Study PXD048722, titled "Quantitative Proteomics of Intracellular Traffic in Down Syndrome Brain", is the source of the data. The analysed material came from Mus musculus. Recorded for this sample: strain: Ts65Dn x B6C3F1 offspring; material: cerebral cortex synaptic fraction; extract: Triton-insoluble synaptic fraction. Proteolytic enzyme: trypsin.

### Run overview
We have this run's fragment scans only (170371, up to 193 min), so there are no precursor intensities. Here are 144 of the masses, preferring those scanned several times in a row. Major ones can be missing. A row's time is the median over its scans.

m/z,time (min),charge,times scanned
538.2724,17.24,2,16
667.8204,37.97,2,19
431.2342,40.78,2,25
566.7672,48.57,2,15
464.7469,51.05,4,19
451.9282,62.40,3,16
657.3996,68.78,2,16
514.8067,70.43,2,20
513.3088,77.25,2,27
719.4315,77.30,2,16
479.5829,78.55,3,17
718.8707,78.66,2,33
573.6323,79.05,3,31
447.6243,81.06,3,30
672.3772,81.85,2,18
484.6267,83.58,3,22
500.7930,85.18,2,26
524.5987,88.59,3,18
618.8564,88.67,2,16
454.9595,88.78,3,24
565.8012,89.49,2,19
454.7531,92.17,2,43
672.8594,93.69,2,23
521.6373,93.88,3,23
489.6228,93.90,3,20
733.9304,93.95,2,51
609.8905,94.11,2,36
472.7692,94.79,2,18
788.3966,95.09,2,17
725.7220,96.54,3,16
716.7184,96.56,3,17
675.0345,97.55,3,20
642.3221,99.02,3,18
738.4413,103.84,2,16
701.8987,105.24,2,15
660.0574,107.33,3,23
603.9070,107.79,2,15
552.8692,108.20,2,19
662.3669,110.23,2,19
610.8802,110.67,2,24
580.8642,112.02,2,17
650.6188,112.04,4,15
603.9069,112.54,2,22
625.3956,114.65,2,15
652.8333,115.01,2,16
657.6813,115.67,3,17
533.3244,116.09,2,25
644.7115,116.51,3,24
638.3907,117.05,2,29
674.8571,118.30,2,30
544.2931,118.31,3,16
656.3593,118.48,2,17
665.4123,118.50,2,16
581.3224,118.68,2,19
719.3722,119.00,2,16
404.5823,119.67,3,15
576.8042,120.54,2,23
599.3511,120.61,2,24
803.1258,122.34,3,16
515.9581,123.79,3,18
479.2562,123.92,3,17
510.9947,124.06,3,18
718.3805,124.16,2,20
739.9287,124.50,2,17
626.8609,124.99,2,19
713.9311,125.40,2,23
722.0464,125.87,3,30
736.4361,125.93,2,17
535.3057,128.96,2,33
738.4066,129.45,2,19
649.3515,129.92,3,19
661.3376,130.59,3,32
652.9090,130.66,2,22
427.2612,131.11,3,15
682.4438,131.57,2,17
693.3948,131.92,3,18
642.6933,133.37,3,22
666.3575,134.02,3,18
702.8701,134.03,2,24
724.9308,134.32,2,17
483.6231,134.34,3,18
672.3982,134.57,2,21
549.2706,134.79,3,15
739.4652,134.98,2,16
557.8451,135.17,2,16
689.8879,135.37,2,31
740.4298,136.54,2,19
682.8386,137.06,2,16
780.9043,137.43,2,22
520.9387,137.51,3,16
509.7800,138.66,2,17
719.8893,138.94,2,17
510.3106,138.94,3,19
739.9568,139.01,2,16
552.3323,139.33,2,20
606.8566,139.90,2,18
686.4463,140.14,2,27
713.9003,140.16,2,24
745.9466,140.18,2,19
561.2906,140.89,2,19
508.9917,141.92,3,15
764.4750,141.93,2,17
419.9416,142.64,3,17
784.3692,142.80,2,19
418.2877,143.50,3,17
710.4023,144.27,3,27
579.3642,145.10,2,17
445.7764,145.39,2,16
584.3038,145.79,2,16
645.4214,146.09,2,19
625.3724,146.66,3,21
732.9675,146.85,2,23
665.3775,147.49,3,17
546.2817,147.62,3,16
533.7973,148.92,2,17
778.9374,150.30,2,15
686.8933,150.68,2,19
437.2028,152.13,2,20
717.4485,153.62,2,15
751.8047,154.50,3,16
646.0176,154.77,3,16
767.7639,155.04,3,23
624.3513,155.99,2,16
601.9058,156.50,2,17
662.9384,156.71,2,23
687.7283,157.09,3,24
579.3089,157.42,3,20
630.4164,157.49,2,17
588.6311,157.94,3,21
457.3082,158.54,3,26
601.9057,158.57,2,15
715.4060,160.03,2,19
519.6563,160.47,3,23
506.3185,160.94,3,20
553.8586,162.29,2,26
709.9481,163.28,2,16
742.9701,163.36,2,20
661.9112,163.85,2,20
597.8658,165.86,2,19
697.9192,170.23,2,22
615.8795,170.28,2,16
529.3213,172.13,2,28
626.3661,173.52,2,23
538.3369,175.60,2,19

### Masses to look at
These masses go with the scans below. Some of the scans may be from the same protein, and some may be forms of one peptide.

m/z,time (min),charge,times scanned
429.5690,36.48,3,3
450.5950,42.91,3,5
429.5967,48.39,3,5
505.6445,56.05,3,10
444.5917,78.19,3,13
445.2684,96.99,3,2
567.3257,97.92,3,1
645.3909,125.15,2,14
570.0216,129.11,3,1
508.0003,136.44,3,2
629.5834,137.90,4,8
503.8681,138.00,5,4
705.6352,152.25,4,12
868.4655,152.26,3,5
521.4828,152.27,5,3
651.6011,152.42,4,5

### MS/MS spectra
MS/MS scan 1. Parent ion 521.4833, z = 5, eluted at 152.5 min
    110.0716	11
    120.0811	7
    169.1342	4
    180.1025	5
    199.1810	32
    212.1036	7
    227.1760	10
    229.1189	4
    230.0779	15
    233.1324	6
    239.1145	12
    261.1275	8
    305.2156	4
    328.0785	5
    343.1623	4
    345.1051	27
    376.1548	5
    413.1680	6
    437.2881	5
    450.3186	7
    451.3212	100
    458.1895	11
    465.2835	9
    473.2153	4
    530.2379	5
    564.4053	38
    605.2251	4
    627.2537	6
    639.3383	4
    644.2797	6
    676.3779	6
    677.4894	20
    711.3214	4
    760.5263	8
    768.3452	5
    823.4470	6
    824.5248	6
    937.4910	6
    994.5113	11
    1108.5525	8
Possible sequences: {"IITHPNFNGNTLDNDIM[Oxidation]LIK[TMTpro]": 0.99}
Source protein: Trypsin (P00761, Sus scrofa), a common contaminant
Interpreted peaks: 451.3212: y1 | 564.4053: y2 | 677.4894: y3 | 824.5248: y4 | 227.1760: b2 | 465.2835: b4 | 676.3779: b6 | 823.4470: b7 | 937.4910: b8 | 994.5113: b9 | 1108.5525: b10 | 760.5263: y4-CH4SO | 199.1810: a2 | 437.2881: a4 | 212.1036: int(PN) | 229.1189: int(LD) | 230.0779: int(DN) | 233.1324: int(IM[Oxidation]-CO) | 239.1145: int(TH) | 261.1275: int(IM[Oxidation]) | 343.1623: int(LDN) | 345.1051: int(DND) | 376.1548: int(DIM[Oxidation]) | 458.1895: int(LDND) | 473.2153: int(PNFN) | 530.2379: int(PNFNG) | 644.2797: int(PNFNGN) | 110.0716: imm. H | 120.0811: imm. F | 305.2156: cleaved tag

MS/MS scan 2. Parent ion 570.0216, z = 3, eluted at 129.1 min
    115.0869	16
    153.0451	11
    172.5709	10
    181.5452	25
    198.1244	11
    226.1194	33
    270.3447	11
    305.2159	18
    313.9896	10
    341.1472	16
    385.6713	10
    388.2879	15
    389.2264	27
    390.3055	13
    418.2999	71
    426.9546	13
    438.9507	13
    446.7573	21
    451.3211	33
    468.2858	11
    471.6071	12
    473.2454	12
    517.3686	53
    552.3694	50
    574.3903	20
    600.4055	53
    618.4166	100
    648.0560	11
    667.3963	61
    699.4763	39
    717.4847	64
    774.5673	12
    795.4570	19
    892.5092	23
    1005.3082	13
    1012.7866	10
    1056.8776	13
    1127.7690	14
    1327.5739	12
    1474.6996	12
Possible sequences: {"[TMTpro]-IVTVVPQDTK[TMTpro]": 0.99}
Source protein: Elongator complex protein 1 (Elp1, Q7TT37)
Interpreted peaks: 451.3211: y1 | 552.3694: y2 | 667.3963: y3 | 795.4570: y4 | 892.5092: y5 | 446.7573: y5++ | 418.2999: b1 | 517.3686: b2 | 618.4166: b3 | 717.4847: b4 | 389.2264: y4-H2O++ | 600.4055: b3-H2O | 699.4763: b4-H2O | 390.3055: a1 | 198.1244: int(PQ-CO) | 226.1194: int(PQ) | 341.1472: int(PQD) | 305.2159: cleaved tag

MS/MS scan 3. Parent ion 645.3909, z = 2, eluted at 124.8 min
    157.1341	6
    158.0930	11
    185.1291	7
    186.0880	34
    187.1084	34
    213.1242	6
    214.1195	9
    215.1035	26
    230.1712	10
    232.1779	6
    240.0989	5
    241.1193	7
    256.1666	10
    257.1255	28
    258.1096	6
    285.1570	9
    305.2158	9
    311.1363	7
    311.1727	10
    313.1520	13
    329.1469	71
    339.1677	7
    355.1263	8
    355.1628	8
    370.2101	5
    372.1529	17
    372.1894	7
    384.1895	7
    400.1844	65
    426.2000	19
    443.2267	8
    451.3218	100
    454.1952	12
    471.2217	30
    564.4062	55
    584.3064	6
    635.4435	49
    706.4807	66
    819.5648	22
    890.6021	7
Possible sequences: {"[Acetyl]-DEVRAILK[TMTpro]": 0.40}
Source protein: Elongator complex protein 1 (Elp1, Q7TT37), if the peptide is right
Interpreted peaks: 451.3218: y1 | 564.4062: y2 | 305.2158: cleaved tag

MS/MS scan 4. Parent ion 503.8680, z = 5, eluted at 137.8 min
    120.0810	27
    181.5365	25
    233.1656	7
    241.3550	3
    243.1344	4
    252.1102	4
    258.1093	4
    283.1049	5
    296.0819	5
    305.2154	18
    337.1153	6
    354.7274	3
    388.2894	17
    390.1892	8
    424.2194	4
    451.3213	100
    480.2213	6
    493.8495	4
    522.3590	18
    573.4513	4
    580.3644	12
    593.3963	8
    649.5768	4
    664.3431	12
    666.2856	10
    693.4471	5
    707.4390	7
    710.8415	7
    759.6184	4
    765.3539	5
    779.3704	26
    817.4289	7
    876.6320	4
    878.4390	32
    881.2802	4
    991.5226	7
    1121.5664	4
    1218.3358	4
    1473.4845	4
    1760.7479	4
Possible sequences: {"LGEHNIDVLEGNEQFINAAK[TMTpro]": 0.90}
Source protein: Trypsin (P00761, Sus scrofa), a common contaminant
Interpreted peaks: 451.3213: y1 | 522.3590: y2 | 593.3963: y3 | 707.4390: y4 | 664.3431: b6 | 779.3704: b7 | 390.1892: b7++ | 878.4390: b8 | 991.5226: b9 | 710.8415: b13++ | 243.1344: int(LE) | 252.1102: int(HN) | 258.1093: int(EQ) | 480.2213: int(HNID) | 120.0810: imm. F | 305.2154: cleaved tag

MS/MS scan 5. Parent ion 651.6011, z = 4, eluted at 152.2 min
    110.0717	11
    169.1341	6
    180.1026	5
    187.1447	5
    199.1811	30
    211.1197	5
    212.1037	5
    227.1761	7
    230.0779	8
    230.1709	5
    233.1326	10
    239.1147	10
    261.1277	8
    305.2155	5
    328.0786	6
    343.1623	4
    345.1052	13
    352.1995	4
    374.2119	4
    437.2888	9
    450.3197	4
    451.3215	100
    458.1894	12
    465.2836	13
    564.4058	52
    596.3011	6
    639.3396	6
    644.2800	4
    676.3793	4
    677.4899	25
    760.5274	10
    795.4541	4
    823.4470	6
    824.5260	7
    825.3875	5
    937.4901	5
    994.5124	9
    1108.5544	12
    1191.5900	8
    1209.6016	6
Same neutral mass as scan 1, in a different charge state and at about the same time. Shared peaks include that scan's b7, b8, b9, b10, y1, y2, y3 and y4.
Possible sequences: {"IITHPNFNGNTLDNDIM[Oxidation]LIK[TMTpro]": 0.99}
Source protein: Trypsin (P00761, Sus scrofa), a common contaminant
Interpreted peaks: 451.3215: y1 | 564.4058: y2 | 677.4899: y3 | 824.5260: y4 | 227.1761: b2 | 465.2836: b4 | 676.3793: b6 | 823.4470: b7 | 937.4901: b8 | 994.5124: b9 | 1108.5544: b10 | 1209.6016: b11 | 760.5274: y4-CH4SO | 1191.5900: b11-H2O | 596.3011: b11-H2O++ | 825.3875: b15-NH3++ | 199.1811: a2 | 437.2888: a4 | 795.4541: a7 | 211.1197: int(TH-CO) | 212.1037: int(PN) | 230.0779: int(DN) | 233.1326: int(IM[Oxidation]-CO) | 239.1147: int(TH) | 261.1277: int(IM[Oxidation]) | 343.1623: int(LDN) | 345.1052: int(DND) | 352.1995: int(ITH) | 374.2119: int(IM[Oxidation]L) | 458.1894: int(LDND) | 644.2800: int(PNFNGN) | 110.0717: imm. H | 305.2155: cleaved tag

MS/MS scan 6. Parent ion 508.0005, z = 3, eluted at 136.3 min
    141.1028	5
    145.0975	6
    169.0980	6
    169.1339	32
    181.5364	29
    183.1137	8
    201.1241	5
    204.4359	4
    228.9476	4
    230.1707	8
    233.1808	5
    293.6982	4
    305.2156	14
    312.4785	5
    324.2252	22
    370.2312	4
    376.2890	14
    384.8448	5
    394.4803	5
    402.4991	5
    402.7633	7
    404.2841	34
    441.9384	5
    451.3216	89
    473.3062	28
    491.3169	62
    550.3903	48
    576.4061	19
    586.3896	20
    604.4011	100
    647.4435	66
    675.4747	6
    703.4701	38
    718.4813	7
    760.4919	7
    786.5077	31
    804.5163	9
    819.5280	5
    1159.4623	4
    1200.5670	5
Possible sequences: {"[TMTpro]-VSLVTAPVK[TMTpro]": 0.99}
Source protein: Reticulon-1 (Rtn1, Q8K0T0)
Interpreted peaks: 451.3216: y1 | 550.3903: y2 | 647.4435: y3 | 324.2252: y3++ | 718.4813: y4 | 819.5280: y5 | 404.2841: b1 | 491.3169: b2 | 604.4011: b3 | 703.4701: b4 | 804.5163: b5 | 473.3062: b2-H2O | 586.3896: b3-H2O | 786.5077: b5-H2O | 376.2890: a1 | 576.4061: a3 | 675.4747: a4 | 141.1028: int(AP-CO) | 169.0980: int(AP) | 183.1137: int(SL-H2O) | 201.1241: int(SL) | 305.2156: cleaved tag

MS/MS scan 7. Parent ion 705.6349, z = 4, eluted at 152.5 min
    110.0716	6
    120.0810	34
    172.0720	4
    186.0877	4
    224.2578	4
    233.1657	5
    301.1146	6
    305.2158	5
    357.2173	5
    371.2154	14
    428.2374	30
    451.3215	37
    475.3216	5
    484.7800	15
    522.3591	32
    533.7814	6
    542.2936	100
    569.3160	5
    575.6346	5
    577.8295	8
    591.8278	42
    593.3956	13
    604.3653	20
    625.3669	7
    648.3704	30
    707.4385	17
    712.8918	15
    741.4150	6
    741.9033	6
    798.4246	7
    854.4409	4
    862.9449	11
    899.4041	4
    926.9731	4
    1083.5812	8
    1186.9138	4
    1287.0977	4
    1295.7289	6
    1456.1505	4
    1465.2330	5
Against scan 4, this peptide measures about 304.21 Da heavier. Shared peaks include that scan's y1, y2, y3 and y4. Moved by the same mass, divided by the ion's charge: that scan's b7 to 1083.5812, b7++ to 542.2936, b9 to 1295.7289, b13++ to 862.9449.
Possible sequences: {"[TMTpro]-LGEHNIDVLEGNEQFINAAK[TMTpro]": 0.99}
Source protein: Trypsin (P00761, Sus scrofa), a common contaminant
Interpreted peaks: 451.3215: y1 | 522.3591: y2 | 593.3956: y3 | 707.4385: y4 | 475.3216: b2 | 604.3653: b3 | 371.2154: b4++ | 428.2374: b5++ | 484.7800: b6++ | 1083.5812: b7 | 542.2936: b7++ | 591.8278: b8++ | 1295.7289: b9 | 648.3704: b9++ | 712.8918: b10++ | 798.4246: b12++ | 862.9449: b13++ | 926.9731: b14++ | 533.7814: b7-NH3++ | 172.0720: int(GN) | 186.0877: int(NA) | 301.1146: int(EGN) | 110.0716: imm. H | 120.0810: imm. F | 305.2158: cleaved tag

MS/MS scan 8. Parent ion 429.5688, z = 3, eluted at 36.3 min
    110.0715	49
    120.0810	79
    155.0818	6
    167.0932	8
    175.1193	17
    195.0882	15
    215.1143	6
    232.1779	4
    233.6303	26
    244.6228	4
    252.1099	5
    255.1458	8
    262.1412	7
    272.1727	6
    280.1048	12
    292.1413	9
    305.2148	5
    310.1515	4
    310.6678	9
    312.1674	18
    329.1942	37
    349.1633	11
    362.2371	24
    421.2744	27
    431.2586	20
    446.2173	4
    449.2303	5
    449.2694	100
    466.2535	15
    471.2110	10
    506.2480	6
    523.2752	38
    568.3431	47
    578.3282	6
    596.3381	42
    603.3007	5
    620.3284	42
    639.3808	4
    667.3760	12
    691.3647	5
Possible sequences: {"[TMTpro]-GSFAPGHGPR": 0.99}
Source protein: Transmembrane protein 160 (Tmem160, Q9D938)
Interpreted peaks: 175.1193: y1 | 272.1727: y2 | 329.1942: y3 | 466.2535: y4 | 233.6303: y4++ | 523.2752: y5 | 262.1412: y5++ | 620.3284: y6 | 310.6678: y6++ | 691.3647: y7 | 362.2371: b1 | 449.2694: b2 | 596.3381: b3 | 667.3760: b4 | 255.1458: y2-NH3 | 312.1674: y3-NH3 | 449.2303: y4-NH3 | 506.2480: y5-NH3 | 603.3007: y6-NH3 | 431.2586: b2-H2O | 578.3282: b3-H2O | 421.2744: a2 | 568.3431: a3 | 639.3808: a4 | 155.0818: int(PG) | 167.0932: int(GH-CO) | 195.0882: int(GH) | 252.1099: int(GHG) | 292.1413: int(PGH) | 349.1633: int(PGHG) | 446.2173: int(PGHGP) | 110.0715: imm. H | 120.0810: imm. F | 305.2148: cleaved tag

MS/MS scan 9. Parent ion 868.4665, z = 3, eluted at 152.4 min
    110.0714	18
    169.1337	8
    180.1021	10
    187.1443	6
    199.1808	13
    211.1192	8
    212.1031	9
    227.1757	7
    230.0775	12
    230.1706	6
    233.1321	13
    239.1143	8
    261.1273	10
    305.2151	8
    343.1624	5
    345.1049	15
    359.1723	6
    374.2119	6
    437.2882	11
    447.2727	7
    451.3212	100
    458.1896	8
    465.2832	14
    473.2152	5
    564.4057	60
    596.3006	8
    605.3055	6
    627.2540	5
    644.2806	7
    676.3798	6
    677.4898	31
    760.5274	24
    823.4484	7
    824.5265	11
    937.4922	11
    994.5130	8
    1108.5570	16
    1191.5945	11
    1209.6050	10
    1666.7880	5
The same neutral mass as scan 5, at another charge and at about the same time. Recurring here: scan 5's b8, b9, b10, b11, y1, y2, y3 and y4.
Possible sequences: {"IITHPNFNGNTLDNDIM[Oxidation]LIK[TMTpro]": 0.99}
Source protein: Trypsin (P00761, Sus scrofa), a common contaminant
Interpreted peaks: 451.3212: y1 | 564.4057: y2 | 677.4898: y3 | 824.5265: y4 | 227.1757: b2 | 465.2832: b4 | 676.3798: b6 | 823.4484: b7 | 937.4922: b8 | 994.5130: b9 | 1108.5570: b10 | 1209.6050: b11 | 605.3055: b11++ | 1666.7880: b15 | 760.5274: y4-CH4SO | 447.2727: b4-H2O | 1191.5945: b11-H2O | 596.3006: b11-H2O++ | 199.1808: a2 | 437.2882: a4 | 211.1192: int(TH-CO) | 212.1031: int(PN) | 230.0775: int(DN) | 233.1321: int(IM[Oxidation]-CO) | 239.1143: int(TH) | 261.1273: int(IM[Oxidation]) | 343.1624: int(LDN) | 345.1049: int(DND) | 359.1723: int(PNF) | 374.2119: int(IM[Oxidation]L) | 458.1896: int(LDND) | 473.2152: int(PNFN) | 644.2806: int(PNFNGN) | 110.0714: imm. H | 305.2151: cleaved tag

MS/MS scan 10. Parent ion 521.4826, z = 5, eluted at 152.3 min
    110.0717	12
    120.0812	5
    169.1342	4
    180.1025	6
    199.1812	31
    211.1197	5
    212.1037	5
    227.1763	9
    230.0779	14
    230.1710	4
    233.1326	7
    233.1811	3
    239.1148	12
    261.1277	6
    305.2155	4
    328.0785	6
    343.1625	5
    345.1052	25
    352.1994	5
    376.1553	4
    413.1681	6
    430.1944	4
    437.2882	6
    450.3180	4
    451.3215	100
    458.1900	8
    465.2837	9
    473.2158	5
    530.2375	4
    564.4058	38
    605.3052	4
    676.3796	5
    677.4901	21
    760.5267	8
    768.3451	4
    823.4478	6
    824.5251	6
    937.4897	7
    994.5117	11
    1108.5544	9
The same neutral mass as scan 9, at another charge and at about the same time. The peaks in common include that scan's b8, b9, b10, b11++, y1, y2, y3 and y4.
Possible sequences: {"IITHPNFNGNTLDNDIM[Oxidation]LIK[TMTpro]": 0.99}
Source protein: Trypsin (P00761, Sus scrofa), a common contaminant
Interpreted peaks: 451.3215: y1 | 564.4058: y2 | 677.4901: y3 | 824.5251: y4 | 227.1763: b2 | 465.2837: b4 | 676.3796: b6 | 823.4478: b7 | 937.4897: b8 | 994.5117: b9 | 1108.5544: b10 | 605.3052: b11++ | 760.5267: y4-CH4SO | 199.1812: a2 | 437.2882: a4 | 211.1197: int(TH-CO) | 212.1037: int(PN) | 230.0779: int(DN) | 233.1326: int(IM[Oxidation]-CO) | 239.1148: int(TH) | 261.1277: int(IM[Oxidation]) | 343.1625: int(LDN) | 345.1052: int(DND) | 352.1994: int(ITH) | 376.1553: int(DIM[Oxidation]) | 458.1900: int(LDND) | 473.2158: int(PNFN) | 530.2375: int(PNFNG) | 110.0717: imm. H | 120.0812: imm. F | 305.2155: cleaved tag

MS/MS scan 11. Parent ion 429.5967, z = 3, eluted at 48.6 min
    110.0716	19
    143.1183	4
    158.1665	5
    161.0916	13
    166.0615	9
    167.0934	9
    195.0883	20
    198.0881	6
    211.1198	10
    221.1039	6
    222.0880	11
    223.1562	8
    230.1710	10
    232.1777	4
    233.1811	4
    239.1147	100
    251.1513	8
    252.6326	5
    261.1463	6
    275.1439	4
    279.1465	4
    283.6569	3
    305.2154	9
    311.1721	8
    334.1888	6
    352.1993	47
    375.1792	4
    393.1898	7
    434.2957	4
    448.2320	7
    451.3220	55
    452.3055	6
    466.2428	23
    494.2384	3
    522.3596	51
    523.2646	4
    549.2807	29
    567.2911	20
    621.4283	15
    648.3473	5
Possible sequences: {"THINTVVAK[TMTpro]": 0.99}
Source protein: Reticulon-1 (Rtn1, Q8K0T0)
Interpreted peaks: 451.3220: y1 | 522.3596: y2 | 621.4283: y3 | 239.1147: b2 | 352.1993: b3 | 466.2428: b4 | 567.2911: b5 | 434.2957: y1-NH3 | 221.1039: b2-H2O | 334.1888: b3-H2O | 448.2320: b4-H2O | 549.2807: b5-H2O | 275.1439: b5-H2O++ | 648.3473: b6-H2O | 211.1198: a2 | 223.1562: int(HI-CO) | 251.1513: int(HI) | 110.0716: imm. H | 305.2154: cleaved tag

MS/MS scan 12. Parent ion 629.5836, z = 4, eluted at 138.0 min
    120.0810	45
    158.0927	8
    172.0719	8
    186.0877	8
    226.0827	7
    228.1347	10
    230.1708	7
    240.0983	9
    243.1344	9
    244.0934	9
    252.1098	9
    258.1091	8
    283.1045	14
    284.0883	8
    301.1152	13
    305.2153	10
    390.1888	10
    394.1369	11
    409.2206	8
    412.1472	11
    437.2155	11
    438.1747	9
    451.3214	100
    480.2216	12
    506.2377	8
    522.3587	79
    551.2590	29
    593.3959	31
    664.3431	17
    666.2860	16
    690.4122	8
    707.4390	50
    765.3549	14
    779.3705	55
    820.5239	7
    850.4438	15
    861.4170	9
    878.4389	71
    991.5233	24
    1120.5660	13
Same neutral mass as scan 4, at another charge and at about the same time. Shared peaks include that scan's b7, b7++, b8, b9, y1, y2, y3 and y4.
Possible sequences: {"LGEHNIDVLEGNEQFINAAK[TMTpro]": 0.99}
Source protein: Trypsin (P00761, Sus scrofa), a common contaminant
Interpreted peaks: 451.3214: y1 | 522.3587: y2 | 593.3959: y3 | 707.4390: y4 | 820.5239: y5 | 437.2155: b4 | 551.2590: b5 | 664.3431: b6 | 779.3705: b7 | 390.1888: b7++ | 878.4389: b8 | 991.5233: b9 | 1120.5660: b10 | 690.4122: y4-NH3 | 861.4170: b8-NH3 | 409.2206: a4 | 850.4438: a8 | 158.0927: int(NA-CO) | 172.0719: int(GN) | 186.0877: int(NA) | 226.0827: int(NE-H2O) | 228.1347: int(NI) | 240.0983: int(EQ-H2O) | 243.1344: int(LE) | 244.0934: int(NE) | 252.1098: int(HN) | 258.1091: int(EQ) | 283.1045: int(EGN-H2O) | 301.1152: int(EGN) | 438.1747: int(GEHN) | 480.2216: int(HNID) | 120.0810: imm. F | 305.2153: cleaved tag

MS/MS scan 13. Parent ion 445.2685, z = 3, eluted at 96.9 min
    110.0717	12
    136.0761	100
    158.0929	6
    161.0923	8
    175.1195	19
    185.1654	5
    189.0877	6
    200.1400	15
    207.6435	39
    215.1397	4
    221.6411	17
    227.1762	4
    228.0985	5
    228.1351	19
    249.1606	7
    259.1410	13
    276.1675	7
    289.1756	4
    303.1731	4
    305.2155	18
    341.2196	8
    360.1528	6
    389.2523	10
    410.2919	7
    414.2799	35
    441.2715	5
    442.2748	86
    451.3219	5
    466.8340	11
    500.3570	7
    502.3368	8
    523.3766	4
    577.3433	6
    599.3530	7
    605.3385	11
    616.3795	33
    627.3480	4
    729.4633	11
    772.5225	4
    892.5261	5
Possible sequences: {"[TMTpro]-HYINLITR": 0.99}
Source protein: Pro-neuropeptide Y (Npy, P57774)
Interpreted peaks: 175.1195: y1 | 276.1675: y2 | 389.2523: y3 | 502.3368: y4 | 616.3795: y5 | 729.4633: y6 | 892.5261: y7 | 442.2748: b1 | 221.6411: b1++ | 605.3385: b2 | 303.1731: b2++ | 158.0929: y1-NH3 | 259.1410: y2-NH3 | 599.3530: y5-NH3 | 414.2799: a1 | 577.3433: a2 | 200.1400: int(IN-CO) | 215.1397: int(IT) | 227.1762: int(LI) | 228.1351: int(IN) | 341.2196: int(INL) | 110.0717: imm. H | 136.0761: imm. Y | 305.2155: cleaved tag

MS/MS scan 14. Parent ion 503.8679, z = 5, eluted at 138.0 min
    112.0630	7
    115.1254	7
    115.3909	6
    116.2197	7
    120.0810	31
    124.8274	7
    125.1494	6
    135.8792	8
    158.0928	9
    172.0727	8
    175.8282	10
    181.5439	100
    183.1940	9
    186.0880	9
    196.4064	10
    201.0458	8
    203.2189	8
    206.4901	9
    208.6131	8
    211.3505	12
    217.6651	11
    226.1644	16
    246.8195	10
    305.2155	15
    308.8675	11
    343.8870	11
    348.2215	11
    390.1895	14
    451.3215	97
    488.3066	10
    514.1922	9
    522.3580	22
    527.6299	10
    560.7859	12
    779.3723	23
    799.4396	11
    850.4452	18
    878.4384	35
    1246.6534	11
Same precursor as scan 4 and at about the same time. Shared peaks include scan 4's b7, b7++, b8, y1 and y2.
Possible sequences: {"LGEHNIDVLEGNEQFINAAK[TMTpro]": 0.90}
Source protein: Trypsin (P00761, Sus scrofa), a common contaminant
Interpreted peaks: 451.3215: y1 | 226.1644: y1++ | 522.3580: y2 | 779.3723: b7 | 390.1895: b7++ | 878.4384: b8 | 560.7859: b10++ | 850.4452: a8 | 120.0810: imm. F | 305.2155: cleaved tag

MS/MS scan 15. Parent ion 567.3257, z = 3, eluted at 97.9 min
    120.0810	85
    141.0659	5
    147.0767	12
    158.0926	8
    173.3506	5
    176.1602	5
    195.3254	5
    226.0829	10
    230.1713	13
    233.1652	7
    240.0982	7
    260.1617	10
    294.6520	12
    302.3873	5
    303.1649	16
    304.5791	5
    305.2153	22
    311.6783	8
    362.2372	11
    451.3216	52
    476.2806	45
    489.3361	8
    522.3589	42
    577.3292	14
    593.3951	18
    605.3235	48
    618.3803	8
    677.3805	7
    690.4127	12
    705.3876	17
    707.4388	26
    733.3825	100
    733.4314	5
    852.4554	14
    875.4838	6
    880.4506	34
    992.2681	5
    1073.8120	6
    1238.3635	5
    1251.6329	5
Against scan 4, the neutral mass is about 815.35 Da lighter. The peaks in common include scan 4's y1, y2, y3 and y4.
Possible sequences: {"[TMTpro]-GNEQFINAAK[TMTpro]": 0.99}
Source protein: Trypsin (P00761, Sus scrofa), a common contaminant
Interpreted peaks: 451.3216: y1 | 522.3589: y2 | 593.3951: y3 | 707.4388: y4 | 362.2372: b1 | 476.2806: b2 | 605.3235: b3 | 733.3825: b4 | 880.4506: b5 | 690.4127: y4-NH3 | 577.3292: a3 | 705.3876: a4 | 852.4554: a5 | 120.0810: imm. F | 305.2153: cleaved tag

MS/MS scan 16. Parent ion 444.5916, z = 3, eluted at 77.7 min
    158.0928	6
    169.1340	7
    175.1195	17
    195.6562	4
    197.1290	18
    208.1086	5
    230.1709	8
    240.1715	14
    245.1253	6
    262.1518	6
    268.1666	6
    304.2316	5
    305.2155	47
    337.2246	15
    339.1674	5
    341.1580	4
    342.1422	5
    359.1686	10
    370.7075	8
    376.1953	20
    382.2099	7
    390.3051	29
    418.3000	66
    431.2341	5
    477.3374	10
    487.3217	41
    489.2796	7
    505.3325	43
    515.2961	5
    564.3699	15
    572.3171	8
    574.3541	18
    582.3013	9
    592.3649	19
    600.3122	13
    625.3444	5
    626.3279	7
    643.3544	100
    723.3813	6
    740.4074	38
Possible sequences: {"[TMTpro]-LSSPAT[Dehydrated]LNSR": 0.90}
Source protein: Trypsin (P00761, Sus scrofa), a common contaminant
Interpreted peaks: 175.1195: y1 | 262.1518: y2 | 376.1953: y3 | 489.2796: y4 | 572.3171: y5 | 643.3544: y6 | 740.4074: y7 | 370.7075: y7++ | 418.3000: b1 | 505.3325: b2 | 592.3649: b3 | 158.0928: y1-NH3 | 245.1253: y2-NH3 | 359.1686: y3-NH3 | 625.3444: y6-H2O | 626.3279: y6-NH3 | 723.3813: y7-NH3 | 487.3217: b2-H2O | 574.3541: b3-H2O | 390.3051: a1 | 477.3374: a2 | 564.3699: a3 | 169.1340: int(T[Dehydrated]L-CO) | 197.1290: int(T[Dehydrated]L) | 268.1666: int(AT[Dehydrated]L) | 339.1674: int(SPAT[Dehydrated]) | 382.2099: int(AT[Dehydrated]LN) | 305.2155: cleaved tag

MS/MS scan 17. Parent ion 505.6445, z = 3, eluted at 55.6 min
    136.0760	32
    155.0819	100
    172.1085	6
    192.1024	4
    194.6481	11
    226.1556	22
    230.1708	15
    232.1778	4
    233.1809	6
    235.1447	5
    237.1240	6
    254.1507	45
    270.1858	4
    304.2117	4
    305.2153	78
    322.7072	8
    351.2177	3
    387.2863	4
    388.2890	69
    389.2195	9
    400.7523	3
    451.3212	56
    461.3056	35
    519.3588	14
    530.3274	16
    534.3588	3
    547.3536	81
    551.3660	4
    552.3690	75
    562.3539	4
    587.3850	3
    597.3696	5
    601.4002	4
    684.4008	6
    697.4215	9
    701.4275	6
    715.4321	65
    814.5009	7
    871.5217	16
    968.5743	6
Possible sequences: {"NK[TMTpro]PGVYTK[TMTpro]": 0.99}
Source protein: Trypsin (P00761, Sus scrofa), a common contaminant
Interpreted peaks: 451.3212: y1 | 552.3690: y2 | 715.4321: y3 | 814.5009: y4 | 871.5217: y5 | 968.5743: y6 | 547.3536: b2 | 322.7072: b3++ | 701.4275: b4 | 351.2177: b4++ | 400.7523: b5++ | 534.3588: y2-H2O | 697.4215: y3-H2O | 530.3274: b2-NH3 | 684.4008: b4-NH3 | 519.3588: a2 | 155.0819: int(PG) | 254.1507: int(PGV) | 587.3850: int(K[TMTpro]PG) | 136.0760: imm. Y | 305.2153: cleaved tag

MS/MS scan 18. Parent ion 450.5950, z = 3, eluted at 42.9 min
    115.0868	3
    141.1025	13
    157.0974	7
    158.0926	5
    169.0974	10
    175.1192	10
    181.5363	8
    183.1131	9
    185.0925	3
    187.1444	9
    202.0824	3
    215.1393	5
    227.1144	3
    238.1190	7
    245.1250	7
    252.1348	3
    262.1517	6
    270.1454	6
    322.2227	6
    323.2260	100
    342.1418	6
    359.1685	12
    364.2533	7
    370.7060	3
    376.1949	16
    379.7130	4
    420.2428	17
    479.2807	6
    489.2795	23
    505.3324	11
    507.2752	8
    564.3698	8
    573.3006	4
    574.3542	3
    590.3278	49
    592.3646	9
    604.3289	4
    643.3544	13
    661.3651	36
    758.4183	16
Against scan 16, this peptide measures about 18.01 Da heavier. Recurring here: scan 16's b2, b3, y1, y2, y3 and y4. Moved by the same mass, divided by the ion's charge: scan 16's y5 to 590.3278, y6 to 661.3651, y7 to 758.4183, y7++ to 379.7130.
Possible sequences: {"[TMTpro]-LSSPATLNSR": 0.99}
Source protein: Trypsin (P00761, Sus scrofa), a common contaminant
Interpreted peaks: 175.1192: y1 | 262.1517: y2 | 376.1949: y3 | 489.2795: y4 | 590.3278: y5 | 661.3651: y6 | 758.4183: y7 | 379.7130: y7++ | 505.3324: b2 | 592.3646: b3 | 158.0926: y1-NH3 | 245.1250: y2-NH3 | 359.1685: y3-NH3 | 573.3006: y5-NH3 | 643.3544: y6-H2O | 370.7060: y7-H2O++ | 574.3542: b3-H2O | 564.3698: a3 | 141.1025: int(PA-CO) | 157.0974: int(SP-CO) | 169.0974: int(PA) | 185.0925: int(SP) | 187.1444: int(TL-CO) | 202.0824: int(NS) | 215.1393: int(TL) | 252.1348: int(PAT-H2O) | 270.1454: int(PAT)

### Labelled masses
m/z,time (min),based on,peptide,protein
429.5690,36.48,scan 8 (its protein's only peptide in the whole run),[TMTpro]-GSFAPGHGPR,Tmem160 (rests on one peptide)
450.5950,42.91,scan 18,[TMTpro]-LSSPATLNSR,"Trypsin (P00761) of Sus scrofa, a contaminant"
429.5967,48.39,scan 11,THINTVVAK[TMTpro],Rtn1
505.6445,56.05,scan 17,NK[TMTpro]PGVYTK[TMTpro],"Trypsin (P00761) of Sus scrofa, a contaminant"
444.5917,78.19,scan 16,[TMTpro]-LSSPAT[Dehydrated]LNSR,"Trypsin (P00761) of Sus scrofa, a contaminant"
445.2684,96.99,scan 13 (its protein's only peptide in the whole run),[TMTpro]-HYINLITR,Npy (rests on one peptide)
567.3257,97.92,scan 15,[TMTpro]-GNEQFINAAK[TMTpro],"Trypsin (P00761) of Sus scrofa, a contaminant"
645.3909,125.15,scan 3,[Acetyl]-DEVRAILK[TMTpro] (only a guess),"Elp1, if the peptide is right"
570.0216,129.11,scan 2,[TMTpro]-IVTVVPQDTK[TMTpro],Elp1
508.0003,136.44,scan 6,[TMTpro]-VSLVTAPVK[TMTpro],Rtn1
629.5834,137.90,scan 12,LGEHNIDVLEGNEQFINAAK[TMTpro],"Trypsin (P00761) of Sus scrofa, a contaminant"
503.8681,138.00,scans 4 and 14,LGEHNIDVLEGNEQFINAAK[TMTpro],"Trypsin (P00761) of Sus scrofa, a contaminant"
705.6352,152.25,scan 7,[TMTpro]-LGEHNIDVLEGNEQFINAAK[TMTpro],"Trypsin (P00761) of Sus scrofa, a contaminant"
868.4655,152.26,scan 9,IITHPNFNGNTLDNDIM[Oxidation]LIK[TMTpro],"Trypsin (P00761) of Sus scrofa, a contaminant"
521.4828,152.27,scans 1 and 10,IITHPNFNGNTLDNDIM[Oxidation]LIK[TMTpro],"Trypsin (P00761) of Sus scrofa, a contaminant"
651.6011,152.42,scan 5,IITHPNFNGNTLDNDIM[Oxidation]LIK[TMTpro],"Trypsin (P00761) of Sus scrofa, a contaminant"

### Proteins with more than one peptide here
- Scans 1, 4, 5, 7, 9, 10, 12, 14, 15, 16, 17 and 18: 5 peptides of Trypsin (P00761, Sus scrofa), a common contaminant. These scans cover residues 58-107 and 209-216 of its 231 residues.
- Scans 6 and 11: 2 peptides of Reticulon-1 (Rtn1, Q8K0T0). These scans cover residues 274-282 and 759-767 of its 780 residues.